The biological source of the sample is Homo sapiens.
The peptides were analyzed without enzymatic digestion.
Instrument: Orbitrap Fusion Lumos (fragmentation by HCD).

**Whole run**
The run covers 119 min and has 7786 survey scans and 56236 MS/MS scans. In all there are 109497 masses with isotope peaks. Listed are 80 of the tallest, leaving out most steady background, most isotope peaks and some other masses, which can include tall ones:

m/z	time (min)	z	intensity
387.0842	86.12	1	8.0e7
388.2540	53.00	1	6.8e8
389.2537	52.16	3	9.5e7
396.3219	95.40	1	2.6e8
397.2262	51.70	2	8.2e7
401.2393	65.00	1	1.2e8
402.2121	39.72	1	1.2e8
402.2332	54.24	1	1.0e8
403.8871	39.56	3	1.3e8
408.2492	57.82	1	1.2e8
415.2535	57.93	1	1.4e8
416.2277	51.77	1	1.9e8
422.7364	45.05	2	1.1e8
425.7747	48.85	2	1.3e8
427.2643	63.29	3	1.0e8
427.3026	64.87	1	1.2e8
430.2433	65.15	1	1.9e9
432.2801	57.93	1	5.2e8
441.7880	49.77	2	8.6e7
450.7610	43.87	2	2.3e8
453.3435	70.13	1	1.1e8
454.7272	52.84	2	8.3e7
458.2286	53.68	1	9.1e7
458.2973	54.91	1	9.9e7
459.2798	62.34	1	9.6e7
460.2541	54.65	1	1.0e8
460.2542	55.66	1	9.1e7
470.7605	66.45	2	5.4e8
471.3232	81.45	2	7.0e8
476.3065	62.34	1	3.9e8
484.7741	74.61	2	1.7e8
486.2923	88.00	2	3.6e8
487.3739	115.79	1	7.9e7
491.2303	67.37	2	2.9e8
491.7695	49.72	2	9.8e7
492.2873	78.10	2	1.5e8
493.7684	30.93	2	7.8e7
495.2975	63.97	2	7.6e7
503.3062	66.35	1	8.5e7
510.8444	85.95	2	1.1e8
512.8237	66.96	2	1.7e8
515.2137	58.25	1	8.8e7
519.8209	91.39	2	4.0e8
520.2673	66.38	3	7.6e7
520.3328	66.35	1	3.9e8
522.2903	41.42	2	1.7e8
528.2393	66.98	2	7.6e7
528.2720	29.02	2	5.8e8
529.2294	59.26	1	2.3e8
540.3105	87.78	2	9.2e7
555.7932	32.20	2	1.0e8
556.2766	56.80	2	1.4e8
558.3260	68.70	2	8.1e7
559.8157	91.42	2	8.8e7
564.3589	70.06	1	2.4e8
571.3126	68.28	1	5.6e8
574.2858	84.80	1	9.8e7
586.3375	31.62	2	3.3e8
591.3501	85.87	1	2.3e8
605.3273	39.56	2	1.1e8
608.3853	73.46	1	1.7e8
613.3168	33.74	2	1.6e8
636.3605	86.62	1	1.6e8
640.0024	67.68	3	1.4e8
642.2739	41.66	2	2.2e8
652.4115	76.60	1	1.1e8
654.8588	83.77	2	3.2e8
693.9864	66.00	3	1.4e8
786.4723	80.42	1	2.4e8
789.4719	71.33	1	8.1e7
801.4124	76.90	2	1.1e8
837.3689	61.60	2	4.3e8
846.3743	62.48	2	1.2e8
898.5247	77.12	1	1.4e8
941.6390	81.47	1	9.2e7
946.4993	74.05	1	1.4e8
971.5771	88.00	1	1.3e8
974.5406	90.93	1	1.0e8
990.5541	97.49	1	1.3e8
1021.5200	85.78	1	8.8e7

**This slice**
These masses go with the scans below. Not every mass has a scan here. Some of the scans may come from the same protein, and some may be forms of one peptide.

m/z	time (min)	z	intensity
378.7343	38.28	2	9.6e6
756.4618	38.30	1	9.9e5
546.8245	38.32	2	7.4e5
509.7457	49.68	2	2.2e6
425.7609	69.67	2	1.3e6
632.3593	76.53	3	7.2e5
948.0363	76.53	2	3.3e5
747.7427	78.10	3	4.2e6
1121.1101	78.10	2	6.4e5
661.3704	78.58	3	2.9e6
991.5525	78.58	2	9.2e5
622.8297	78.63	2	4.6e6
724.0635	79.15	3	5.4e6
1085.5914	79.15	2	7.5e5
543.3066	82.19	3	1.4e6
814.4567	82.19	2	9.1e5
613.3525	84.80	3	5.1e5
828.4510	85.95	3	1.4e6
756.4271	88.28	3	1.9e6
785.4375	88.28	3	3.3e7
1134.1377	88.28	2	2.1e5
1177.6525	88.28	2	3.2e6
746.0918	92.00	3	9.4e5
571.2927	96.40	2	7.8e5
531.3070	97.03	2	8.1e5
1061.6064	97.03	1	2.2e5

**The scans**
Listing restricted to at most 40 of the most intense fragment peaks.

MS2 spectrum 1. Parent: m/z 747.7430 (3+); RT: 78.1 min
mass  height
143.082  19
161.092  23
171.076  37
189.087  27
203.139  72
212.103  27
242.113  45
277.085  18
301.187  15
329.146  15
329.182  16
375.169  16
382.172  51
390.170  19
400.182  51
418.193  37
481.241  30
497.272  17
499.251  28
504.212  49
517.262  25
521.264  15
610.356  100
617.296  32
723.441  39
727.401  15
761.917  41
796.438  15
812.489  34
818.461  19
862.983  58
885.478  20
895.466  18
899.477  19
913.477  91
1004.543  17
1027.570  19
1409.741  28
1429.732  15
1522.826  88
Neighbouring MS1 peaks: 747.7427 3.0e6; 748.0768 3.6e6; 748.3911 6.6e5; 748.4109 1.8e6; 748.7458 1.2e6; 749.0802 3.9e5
Assignment: STASAVPLAKTDTWPKDVGILA, probability 0.90
From: Hydroxymethylglutaryl-CoA synthase, mitochondrial (HMGCS2, P54868)
Peak annotations: 161.092 [a2], 171.076 [b2-H2O], 189.087 [b2], 203.139 [y2], 242.113 [b3-H2O], 301.187 [internal AKT], 329.146 [b4-H2O], 329.182 [internal ASAV], 400.182 [b5-H2O], 418.193 [b5], 497.272 [internal PKDVG], 499.251 [b6-H2O], 504.212 [internal TDTW], 517.262 [b6], 610.356 [internal PKDVGI], 727.401 [b8], 812.489 [y8], 862.983 [y16++], 1027.570 [b11], 1429.732 [b14]

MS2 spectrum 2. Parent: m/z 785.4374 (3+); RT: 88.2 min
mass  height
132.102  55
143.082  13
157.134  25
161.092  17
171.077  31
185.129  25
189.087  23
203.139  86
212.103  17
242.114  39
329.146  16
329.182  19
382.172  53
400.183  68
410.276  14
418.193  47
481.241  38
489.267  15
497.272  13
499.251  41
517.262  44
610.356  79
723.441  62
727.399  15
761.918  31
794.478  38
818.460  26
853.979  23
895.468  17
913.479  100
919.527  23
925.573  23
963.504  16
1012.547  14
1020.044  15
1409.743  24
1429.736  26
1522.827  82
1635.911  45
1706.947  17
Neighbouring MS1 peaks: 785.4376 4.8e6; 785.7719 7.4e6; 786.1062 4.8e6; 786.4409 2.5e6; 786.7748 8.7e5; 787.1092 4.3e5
Against scan 1, this peptide measures about 113.08 Da heavier. Shared peaks include that scan's b2, b5, b6, b8 and b14. Shifted by that mass, divided by the ion's charge: that scan's y8 to 925.573 (y9 here), y16++ to 919.527 (y17++ here).
Assignment: STASAVPLAKTDTWPKDVGILAL, probability 0.90
From: Hydroxymethylglutaryl-CoA synthase, mitochondrial (HMGCS2, P54868)
Peak annotations: 132.102 [y1], 161.092 [a2], 171.077 [b2-H2O], 185.129 [y2-H2O], 189.087 [b2], 203.139 [y2], 242.114 [b3-H2O], 329.146 [b4-H2O], 329.182 [internal ASAV], 400.183 [b5-H2O], 410.276 [internal PLAK], 418.193 [b5], 489.267 [a6], 497.272 [internal PKDVG], 499.251 [b6-H2O], 517.262 [b6], 610.356 [internal PKDVGI], 727.399 [b8], 919.527 [y17++], 925.573 [y9], 963.504 [b19++], 1020.044 [b20++], 1429.736 [b14]

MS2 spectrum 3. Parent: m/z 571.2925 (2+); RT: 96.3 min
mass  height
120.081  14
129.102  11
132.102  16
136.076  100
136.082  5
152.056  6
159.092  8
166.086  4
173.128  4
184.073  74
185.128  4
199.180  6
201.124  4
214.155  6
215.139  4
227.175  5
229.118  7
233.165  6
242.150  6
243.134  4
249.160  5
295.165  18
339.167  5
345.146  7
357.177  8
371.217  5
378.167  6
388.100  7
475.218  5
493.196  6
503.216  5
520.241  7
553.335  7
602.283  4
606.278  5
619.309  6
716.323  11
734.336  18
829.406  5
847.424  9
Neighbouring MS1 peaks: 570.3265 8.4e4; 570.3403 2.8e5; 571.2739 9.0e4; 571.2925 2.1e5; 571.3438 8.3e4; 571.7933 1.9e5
Assignment: QLDYVDLYL, probability 0.50 / QLDYVDLYI, probability 0.50
Leucine and isoleucine cannot be told apart here.
From: Aldo-keto reductase family 1 member C1 (AKR1C1, Q04828) (or a close relative)
Peak annotations, assuming the first: 132.102 [y1], 136.076 [imm. Y], 201.124 [internal LD-CO], 214.155 [a2], 229.118 [internal LD], 242.150 [b2], 295.165 [y2], 339.167 [b3-H2O], 357.177 [b3], 378.167 [internal DYV], 493.196 [internal DYVD], 503.216 [b4-NH3], 520.241 [b4], 602.283 [b5-NH3], 619.309 [b5], 716.323 [b6-H2O], 734.336 [b6], 829.406 [b7-H2O], 847.424 [b7]

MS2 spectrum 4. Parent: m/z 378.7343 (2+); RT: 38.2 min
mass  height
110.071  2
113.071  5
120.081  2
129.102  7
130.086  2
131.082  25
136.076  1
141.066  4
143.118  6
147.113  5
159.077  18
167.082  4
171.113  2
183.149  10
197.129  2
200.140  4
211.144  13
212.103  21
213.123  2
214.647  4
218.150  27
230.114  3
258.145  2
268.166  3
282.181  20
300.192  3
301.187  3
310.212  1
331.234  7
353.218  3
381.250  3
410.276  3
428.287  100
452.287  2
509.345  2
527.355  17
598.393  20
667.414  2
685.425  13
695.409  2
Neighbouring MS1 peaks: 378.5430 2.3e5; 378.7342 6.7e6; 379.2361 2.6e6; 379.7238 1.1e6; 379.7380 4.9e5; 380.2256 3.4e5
Assignment: ASAVPLAK, probability 0.99
From: Hydroxymethylglutaryl-CoA synthase, mitochondrial (HMGCS2, P54868)
Peak annotations: 129.102 [y1-H2O], 130.086 [y1-NH3], 131.082 [a2], 141.066 [b2-H2O], 143.118 [internal AV-CO], 147.113 [y1], 159.077 [b2], 171.113 [internal AV], 183.149 [internal PL-CO], 197.129 [internal VP], 200.140 [y2-H2O], 211.144 [internal PL], 212.103 [b3-H2O], 214.647 [y4++], 218.150 [y2], 230.114 [b3], 258.145 [internal SAV], 268.166 [internal AVP], 282.181 [internal PLA], 310.212 [internal VPL], 331.234 [y3], 381.250 [internal AVPL], 410.276 [y4-H2O], 428.287 [y4], 527.355 [y5], 598.393 [y6], 667.414 [y7-H2O], 685.425 [y7]

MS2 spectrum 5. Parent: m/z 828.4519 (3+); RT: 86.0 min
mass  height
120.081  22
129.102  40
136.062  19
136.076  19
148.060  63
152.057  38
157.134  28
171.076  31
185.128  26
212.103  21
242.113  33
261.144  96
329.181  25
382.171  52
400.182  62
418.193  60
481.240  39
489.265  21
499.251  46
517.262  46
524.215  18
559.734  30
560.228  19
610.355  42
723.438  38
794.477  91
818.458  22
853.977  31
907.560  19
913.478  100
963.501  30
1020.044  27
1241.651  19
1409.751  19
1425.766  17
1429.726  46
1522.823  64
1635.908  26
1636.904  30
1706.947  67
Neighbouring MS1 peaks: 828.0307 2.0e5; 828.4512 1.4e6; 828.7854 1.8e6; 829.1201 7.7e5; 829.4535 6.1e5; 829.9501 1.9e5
Compared with scan 2, this peptide measures about 129.04 Da heavier. Recurring here: scan 2's b5, b6, b14, b19++ and b20++. Shifted by that mass: that scan's y1 to 261.144 (y2 here).
Assignment: STASAVPLAKTDTWPKDVGILALE, probability 0.90
From: Hydroxymethylglutaryl-CoA synthase, mitochondrial (HMGCS2, P54868)
Peak annotations: 148.060 [y1], 171.076 [b2-H2O], 242.113 [b3-H2O], 261.144 [y2], 329.181 [internal ASAV], 400.182 [b5-H2O], 418.193 [b5], 489.265 [a6], 499.251 [b6-H2O], 517.262 [b6], 610.355 [internal PKDVGI], 963.501 [b19++], 1020.044 [b20++], 1429.726 [b14]

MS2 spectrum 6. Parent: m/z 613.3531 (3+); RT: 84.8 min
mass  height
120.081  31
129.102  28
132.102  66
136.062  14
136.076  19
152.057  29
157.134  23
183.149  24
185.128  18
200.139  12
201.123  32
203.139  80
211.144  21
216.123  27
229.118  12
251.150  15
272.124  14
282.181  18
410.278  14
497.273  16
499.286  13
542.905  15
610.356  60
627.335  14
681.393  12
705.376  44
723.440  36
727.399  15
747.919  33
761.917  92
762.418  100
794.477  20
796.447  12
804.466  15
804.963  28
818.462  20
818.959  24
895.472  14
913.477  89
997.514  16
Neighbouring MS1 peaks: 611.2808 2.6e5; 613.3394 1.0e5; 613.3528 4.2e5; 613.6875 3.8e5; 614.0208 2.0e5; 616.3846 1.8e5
Relative to scan 2, the neutral mass is about 516.25 Da lighter. The peaks in common include that scan's y1 and y2. Moved by the same mass, divided by the ion's charge: that scan's b8 to 211.144 (b2 here), b14 to 913.477 (b8 here), b19++ to 705.376 (b13++ here), b20++ to 761.917 (b14++ here).
Assignment: PLAKTDTWPKDVGILAL, probability 0.99
From: Hydroxymethylglutaryl-CoA synthase, mitochondrial (HMGCS2, P54868)
Peak annotations: 132.102 [y1], 183.149 [a2], 185.128 [y2-H2O], 200.139 [internal AK], 203.139 [y2], 211.144 [b2], 272.124 [internal DVG], 282.181 [b3], 410.278 [b4], 497.273 [internal PKDVG], 610.356 [internal PKDVGI], 627.335 [b11++], 705.376 [b13++], 727.399 [b7], 761.917 [b14++], 762.418 [b14++ 13C], 818.462 [b15++], 818.959 [b15++ 13C], 895.472 [b8-H2O], 913.477 [b8]

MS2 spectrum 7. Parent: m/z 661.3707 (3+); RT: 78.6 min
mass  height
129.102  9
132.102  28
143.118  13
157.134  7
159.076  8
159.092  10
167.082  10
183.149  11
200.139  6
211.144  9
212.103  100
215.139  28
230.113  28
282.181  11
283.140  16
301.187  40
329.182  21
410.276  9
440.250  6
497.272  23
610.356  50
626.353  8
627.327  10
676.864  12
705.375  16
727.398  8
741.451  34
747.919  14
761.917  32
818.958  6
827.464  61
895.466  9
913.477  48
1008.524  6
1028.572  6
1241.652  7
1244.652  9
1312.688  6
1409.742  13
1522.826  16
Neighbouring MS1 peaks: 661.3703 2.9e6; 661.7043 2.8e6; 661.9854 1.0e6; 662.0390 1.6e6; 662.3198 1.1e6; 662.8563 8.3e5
Relative to scan 4, the neutral mass is about 1225.64 Da heavier. Recurring here: scan 4's b2 and b3. Moved by the same mass, divided by the ion's charge: that scan's y4++ to 827.464 (y15++ here).
Assignment: ASAVPLAKTDTWPKDVGIL, probability 0.90
From: Hydroxymethylglutaryl-CoA synthase, mitochondrial (HMGCS2, P54868)
Peak annotations: 132.102 [y1], 159.076 [b2], 159.092 [imm. W], 183.149 [internal PL-CO], 200.139 [internal AK], 211.144 [internal PL], 212.103 [b3-H2O], 230.113 [b3], 282.181 [internal PLA], 301.187 [a4], 329.182 [b4], 410.276 [internal PLAK], 440.250 [internal PKDV], 497.272 [internal PKDVG], 610.356 [b7], 626.353 [internal PLAKTD], 741.451 [y7], 818.958 [y15-NH3++], 827.464 [y15++], 1028.572 [y9], 1241.652 [b12], 1244.652 [y11]

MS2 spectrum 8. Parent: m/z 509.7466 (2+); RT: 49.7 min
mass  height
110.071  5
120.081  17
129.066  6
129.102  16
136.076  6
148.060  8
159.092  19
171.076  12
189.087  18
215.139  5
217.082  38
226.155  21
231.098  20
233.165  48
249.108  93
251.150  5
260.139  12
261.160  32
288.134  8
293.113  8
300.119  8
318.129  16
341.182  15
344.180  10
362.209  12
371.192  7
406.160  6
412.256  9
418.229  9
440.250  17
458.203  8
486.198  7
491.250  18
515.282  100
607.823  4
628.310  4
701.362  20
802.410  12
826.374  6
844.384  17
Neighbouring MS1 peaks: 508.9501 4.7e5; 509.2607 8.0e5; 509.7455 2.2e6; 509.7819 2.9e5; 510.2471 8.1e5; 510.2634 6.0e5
Assignment: TDTWPKDVG, probability 0.99
From: Hydroxymethylglutaryl-CoA synthase, mitochondrial (HMGCS2, P54868)
Peak annotations: 159.092 [imm. W], 189.087 [a2], 217.082 [b2], 300.119 [b3-H2O], 318.129 [b3], 341.182 [internal PKD], 418.229 [y4], 440.250 [internal PKDV], 486.198 [b4-H2O], 515.282 [y5], 701.362 [y6], 802.410 [y7], 826.374 [b7-H2O], 844.384 [b7]

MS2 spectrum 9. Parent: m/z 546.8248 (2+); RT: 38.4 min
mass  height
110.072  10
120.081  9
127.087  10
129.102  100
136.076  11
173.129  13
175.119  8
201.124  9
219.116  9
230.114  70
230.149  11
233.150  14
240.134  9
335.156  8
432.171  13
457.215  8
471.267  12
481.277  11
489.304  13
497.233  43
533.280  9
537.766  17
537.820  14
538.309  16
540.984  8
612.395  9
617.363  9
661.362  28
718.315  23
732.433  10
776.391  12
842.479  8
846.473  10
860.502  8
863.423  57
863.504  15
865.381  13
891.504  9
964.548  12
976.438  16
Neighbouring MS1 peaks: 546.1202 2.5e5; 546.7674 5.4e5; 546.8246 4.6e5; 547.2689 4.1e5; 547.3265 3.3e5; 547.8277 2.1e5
Assignment: KTFVQKQTL, probability 0.99
From: Zinc finger protein 710 (ZNF710, Q8N1W2)
Peak annotations: 120.081 [imm. F], 230.149 [b2], 233.150 [y2], 481.277 [b8++], 489.304 [y4], 537.820 [p-H2O++], 538.309 [p-NH3++], 617.363 [y5], 846.473 [y7-NH3], 860.502 [b7], 863.504 [y7], 964.548 [y8]

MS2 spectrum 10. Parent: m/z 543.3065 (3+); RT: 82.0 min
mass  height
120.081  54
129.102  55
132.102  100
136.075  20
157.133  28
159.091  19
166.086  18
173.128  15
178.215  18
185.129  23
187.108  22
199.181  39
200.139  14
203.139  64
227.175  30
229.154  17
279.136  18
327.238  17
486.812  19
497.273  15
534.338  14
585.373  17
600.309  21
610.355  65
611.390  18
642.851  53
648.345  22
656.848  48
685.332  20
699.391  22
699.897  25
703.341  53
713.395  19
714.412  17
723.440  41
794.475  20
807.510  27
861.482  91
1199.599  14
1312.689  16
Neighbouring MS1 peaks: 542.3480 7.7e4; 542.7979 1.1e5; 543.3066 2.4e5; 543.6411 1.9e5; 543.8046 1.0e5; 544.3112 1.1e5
Relative to scan 6, the neutral mass is about 210.14 Da lighter. The peaks in common include that scan's y1 and y2. Moved by the same mass, divided by the ion's charge: scan 6's b4 to 200.139 (b2 here), b8 to 703.341 (b6 here), b13++ to 600.309 (b11++ here), b14++ to 656.848 (b12++ here), b15++ to 713.395 (b13++ here).
Assignment: AKTDTWPKDVGILAL, probability 0.90
From: Hydroxymethylglutaryl-CoA synthase, mitochondrial (HMGCS2, P54868)
Peak annotations: 132.102 [y1], 159.091 [imm. W], 185.129 [y2-H2O], 200.139 [b2], 203.139 [y2], 497.273 [internal PKDVG], 600.309 [b11++], 610.355 [internal PKDVGI], 656.848 [b12++], 685.332 [b6-H2O], 703.341 [b6], 713.395 [b13++], 1199.599 [b11], 1312.689 [b12]

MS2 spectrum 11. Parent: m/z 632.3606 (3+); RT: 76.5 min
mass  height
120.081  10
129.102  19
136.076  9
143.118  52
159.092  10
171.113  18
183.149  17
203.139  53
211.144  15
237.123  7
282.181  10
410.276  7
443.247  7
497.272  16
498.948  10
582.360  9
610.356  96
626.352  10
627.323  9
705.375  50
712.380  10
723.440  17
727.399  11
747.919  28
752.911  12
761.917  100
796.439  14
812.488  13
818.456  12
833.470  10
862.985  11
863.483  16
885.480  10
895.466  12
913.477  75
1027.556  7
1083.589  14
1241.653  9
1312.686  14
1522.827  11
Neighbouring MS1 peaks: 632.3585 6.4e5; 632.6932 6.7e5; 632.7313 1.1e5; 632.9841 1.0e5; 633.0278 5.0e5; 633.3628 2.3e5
Relative to scan 1, the neutral mass is about 346.15 Da lighter. Shared peaks include scan 1's y2, y8 and y16++. Moved by the same mass: scan 1's b6 to 171.113 (b2 here), b14 to 1083.589 (b10 here).
Assignment: AVPLAKTDTWPKDVGILA, probability 0.90
From: Hydroxymethylglutaryl-CoA synthase, mitochondrial (HMGCS2, P54868)
Peak annotations: 143.118 [a2], 159.092 [imm. W], 171.113 [b2], 203.139 [y2], 282.181 [b6-NH3++], 410.276 [internal PLAK], 497.272 [internal PKDVG], 610.356 [internal PKDVGI], 626.352 [p-H2O+++], 712.380 [b13++], 752.911 [b14-H2O++], 761.917 [b14++], 812.488 [y8], 862.985 [y16++], 863.483 [y16++ 13C], 1083.589 [b10], 1522.827 [b14]

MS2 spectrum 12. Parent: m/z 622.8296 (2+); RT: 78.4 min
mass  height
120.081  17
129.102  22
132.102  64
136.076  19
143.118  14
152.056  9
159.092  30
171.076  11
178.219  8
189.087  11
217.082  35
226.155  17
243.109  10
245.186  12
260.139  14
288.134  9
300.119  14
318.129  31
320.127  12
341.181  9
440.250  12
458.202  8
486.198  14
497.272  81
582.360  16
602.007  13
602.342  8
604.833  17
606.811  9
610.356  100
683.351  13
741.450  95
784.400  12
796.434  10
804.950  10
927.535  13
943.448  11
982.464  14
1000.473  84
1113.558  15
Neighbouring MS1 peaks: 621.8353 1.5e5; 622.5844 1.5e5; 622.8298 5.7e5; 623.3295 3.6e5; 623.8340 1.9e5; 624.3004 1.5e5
Compared with scan 8, this peptide measures about 226.17 Da heavier. Shared peaks include scan 8's b2 and b3. Shifted by that mass: that scan's y5 to 741.450 (y7 here), y6 to 927.535 (y8 here).
Assignment: TDTWPKDVGIL, probability 0.99
From: Hydroxymethylglutaryl-CoA synthase, mitochondrial (HMGCS2, P54868)
Peak annotations: 132.102 [y1], 159.092 [imm. W], 189.087 [a2], 217.082 [b2], 226.155 [internal PK], 245.186 [y2], 260.139 [internal TW-CO], 288.134 [internal TW], 300.119 [b3-H2O], 318.129 [b3], 341.181 [internal PKD], 440.250 [internal PKDV], 486.198 [b4-H2O], 497.272 [internal PKDVG], 610.356 [internal PKDVGI], 741.450 [y7], 927.535 [y8], 943.448 [b8], 982.464 [b9-H2O], 1000.473 [b9], 1113.558 [b10]

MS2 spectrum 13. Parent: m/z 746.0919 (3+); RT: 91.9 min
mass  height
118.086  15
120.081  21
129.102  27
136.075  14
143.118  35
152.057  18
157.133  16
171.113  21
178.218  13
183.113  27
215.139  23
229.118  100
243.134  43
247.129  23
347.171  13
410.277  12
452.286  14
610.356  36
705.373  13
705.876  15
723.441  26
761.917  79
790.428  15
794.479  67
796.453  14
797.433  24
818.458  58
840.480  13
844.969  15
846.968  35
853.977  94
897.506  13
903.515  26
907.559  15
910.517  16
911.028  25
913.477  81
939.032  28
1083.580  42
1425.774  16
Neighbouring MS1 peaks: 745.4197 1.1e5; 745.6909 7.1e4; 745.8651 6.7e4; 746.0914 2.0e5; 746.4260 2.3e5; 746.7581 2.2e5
Relative to scan 11, the neutral mass is about 341.19 Da heavier. Recurring here: that scan's b2, b10 and b14++.
Assignment: AVPLAKTDTWPKDVGILALEV, probability 0.99
From: Hydroxymethylglutaryl-CoA synthase, mitochondrial (HMGCS2, P54868)
Peak annotations: 118.086 [y1], 143.118 [a2], 171.113 [b2], 229.118 [y2-H2O], 247.129 [y2], 410.277 [internal PLAK], 452.286 [b5], 610.356 [internal PKDVGI], 761.917 [b14++], 790.428 [b15++], 796.453 [b8], 846.968 [b16++], 897.506 [b9], 903.515 [b17++], 910.517 [y9-H2O], 939.032 [b18++], 1083.580 [b10]

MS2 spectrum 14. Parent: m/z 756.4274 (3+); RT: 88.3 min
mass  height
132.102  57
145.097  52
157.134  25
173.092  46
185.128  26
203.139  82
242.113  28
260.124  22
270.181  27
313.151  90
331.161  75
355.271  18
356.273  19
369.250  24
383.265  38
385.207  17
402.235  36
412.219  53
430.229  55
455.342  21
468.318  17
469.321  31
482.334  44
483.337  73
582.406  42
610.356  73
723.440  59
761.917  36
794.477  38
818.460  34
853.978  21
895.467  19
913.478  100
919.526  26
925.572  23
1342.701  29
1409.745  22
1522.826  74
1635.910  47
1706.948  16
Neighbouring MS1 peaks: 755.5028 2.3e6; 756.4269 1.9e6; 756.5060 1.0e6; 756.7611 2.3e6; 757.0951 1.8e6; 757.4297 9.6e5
Against scan 2, the neutral mass is about 87.03 Da lighter. The peaks in common include that scan's y1, y2, y9 and y17++. Shifted by that mass: scan 2's b5 to 331.161 (b4 here), b6 to 430.229 (b5 here), b14 to 1342.701 (b13 here).
Assignment: TASAVPLAKTDTWPKDVGILAL, probability 0.90
From: Hydroxymethylglutaryl-CoA synthase, mitochondrial (HMGCS2, P54868)
Peak annotations: 132.102 [y1], 145.097 [a2], 173.092 [b2], 185.128 [y2-H2O], 203.139 [y2], 242.113 [b3-H2O], 260.124 [b3], 270.181 [internal VGI], 313.151 [b4-H2O], 331.161 [b4], 383.265 [internal VGIL], 385.207 [internal DVGI], 402.235 [a5], 412.219 [b5-H2O], 430.229 [b5], 610.356 [internal PKDVGI], 919.526 [y17++], 925.572 [y9], 1342.701 [b13]

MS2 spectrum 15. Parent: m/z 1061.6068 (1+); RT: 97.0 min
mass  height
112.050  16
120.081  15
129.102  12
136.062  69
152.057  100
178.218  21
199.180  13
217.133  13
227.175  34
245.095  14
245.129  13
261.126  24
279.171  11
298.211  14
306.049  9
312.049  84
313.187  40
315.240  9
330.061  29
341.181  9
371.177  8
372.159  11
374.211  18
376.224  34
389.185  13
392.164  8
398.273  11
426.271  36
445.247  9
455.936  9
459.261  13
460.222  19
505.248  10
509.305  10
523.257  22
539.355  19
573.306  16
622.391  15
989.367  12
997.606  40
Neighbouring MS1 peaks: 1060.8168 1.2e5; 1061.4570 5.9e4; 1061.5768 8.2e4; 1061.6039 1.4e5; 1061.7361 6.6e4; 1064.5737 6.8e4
Assignment: ILAQIM[Oxidation]PFL, probability 0.99
From: Transducin-like enhancer protein 3 (TLE3, Q04726)
Peak annotations: 120.081 [imm. F], 199.180 [a2], 227.175 [b2], 279.171 [y2], 298.211 [b3], 313.187 [internal LAQ], 376.224 [y3], 389.185 [internal QIM[Oxidation]], 392.164 [internal M[Oxidation]PF], 398.273 [a4], 426.271 [b4], 459.261 [y4-CH4SO], 460.222 [internal AQIM[Oxidation]], 505.248 [y4-H2O], 523.257 [y4], 539.355 [b5], 622.391 [b6-CH4SO], 997.606 [p-CH4SO]

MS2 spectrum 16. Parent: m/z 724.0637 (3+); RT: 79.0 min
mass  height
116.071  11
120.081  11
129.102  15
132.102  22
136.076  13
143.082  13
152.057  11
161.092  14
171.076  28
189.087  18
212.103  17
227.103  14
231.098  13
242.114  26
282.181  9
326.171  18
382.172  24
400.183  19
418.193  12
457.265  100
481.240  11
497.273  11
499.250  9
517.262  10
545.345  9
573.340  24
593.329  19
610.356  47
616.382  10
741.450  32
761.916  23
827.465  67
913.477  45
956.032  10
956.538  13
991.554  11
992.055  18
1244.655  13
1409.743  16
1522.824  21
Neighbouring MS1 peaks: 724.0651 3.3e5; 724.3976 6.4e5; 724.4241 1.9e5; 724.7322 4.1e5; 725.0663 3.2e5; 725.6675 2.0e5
Compared with scan 1, this peptide measures about 71.04 Da lighter. The peaks in common include scan 1's b2, b5 and b6. Shifted by that mass, divided by the ion's charge: that scan's y2 to 132.102 (y1 here), y8 to 741.450 (y7 here), y16++ to 827.465 (y15++ here).
Assignment: STASAVPLAKTDTWPKDVGIL, probability 0.90
From: Hydroxymethylglutaryl-CoA synthase, mitochondrial (HMGCS2, P54868)
Peak annotations: 132.102 [y1], 161.092 [a2], 171.076 [b2-H2O], 189.087 [b2], 242.114 [b3-H2O], 282.181 [internal PLA], 400.183 [b5-H2O], 418.193 [b5], 497.273 [internal PKDVG], 499.250 [b6-H2O], 517.262 [b6], 610.356 [internal PKDVGI], 741.450 [y7], 827.465 [y15++], 956.032 [y18++], 956.538 [y18++ 13C], 991.554 [y19++], 992.055 [y19++ 13C], 1244.655 [y11]

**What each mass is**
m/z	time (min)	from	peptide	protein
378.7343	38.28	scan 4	ASAVPLAK	HMGCS2
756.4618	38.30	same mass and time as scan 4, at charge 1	ASAVPLAK	HMGCS2
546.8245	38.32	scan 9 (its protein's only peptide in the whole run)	KTFVQKQTL	ZNF710 (rests on one peptide)
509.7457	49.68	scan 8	TDTWPKDVG	HMGCS2
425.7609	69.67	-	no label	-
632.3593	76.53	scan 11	AVPLAKTDTWPKDVGILA	HMGCS2
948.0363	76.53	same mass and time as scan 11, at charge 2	AVPLAKTDTWPKDVGILA	HMGCS2
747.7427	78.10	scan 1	STASAVPLAKTDTWPKDVGILA	HMGCS2
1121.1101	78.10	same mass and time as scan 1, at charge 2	STASAVPLAKTDTWPKDVGILA	HMGCS2
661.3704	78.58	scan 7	ASAVPLAKTDTWPKDVGIL	HMGCS2
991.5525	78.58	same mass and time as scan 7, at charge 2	ASAVPLAKTDTWPKDVGIL	HMGCS2
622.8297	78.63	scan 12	TDTWPKDVGIL	HMGCS2
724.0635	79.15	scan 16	STASAVPLAKTDTWPKDVGIL	HMGCS2
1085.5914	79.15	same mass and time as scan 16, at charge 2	STASAVPLAKTDTWPKDVGIL	HMGCS2
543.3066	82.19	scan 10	AKTDTWPKDVGILAL	HMGCS2
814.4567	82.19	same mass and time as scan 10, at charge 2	AKTDTWPKDVGILAL	HMGCS2
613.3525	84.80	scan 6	PLAKTDTWPKDVGILAL	HMGCS2
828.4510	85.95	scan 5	STASAVPLAKTDTWPKDVGILALE	HMGCS2
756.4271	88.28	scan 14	TASAVPLAKTDTWPKDVGILAL	HMGCS2
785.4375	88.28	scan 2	STASAVPLAKTDTWPKDVGILAL	HMGCS2
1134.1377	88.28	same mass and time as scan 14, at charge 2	TASAVPLAKTDTWPKDVGILAL	HMGCS2
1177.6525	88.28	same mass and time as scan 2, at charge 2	STASAVPLAKTDTWPKDVGILAL	HMGCS2
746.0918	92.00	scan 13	AVPLAKTDTWPKDVGILALEV	HMGCS2
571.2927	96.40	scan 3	QLDYVDLYL (I or L uncertain)	AKR1C1 (or a close relative)
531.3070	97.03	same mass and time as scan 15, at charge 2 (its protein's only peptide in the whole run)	ILAQIM[Oxidation]PFL	TLE3 (rests on one peptide)
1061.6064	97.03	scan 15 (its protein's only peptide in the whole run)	ILAQIM[Oxidation]PFL	TLE3 (rests on one peptide)

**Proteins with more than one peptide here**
- Scans 1, 2, 4, 5, 6, 7, 8, 10, 11, 12, 13, 14 and 16: 13 peptides of Hydroxymethylglutaryl-CoA synthase, mitochondrial (HMGCS2, P54868). These scans cover residues 37-61 of its 508 residues.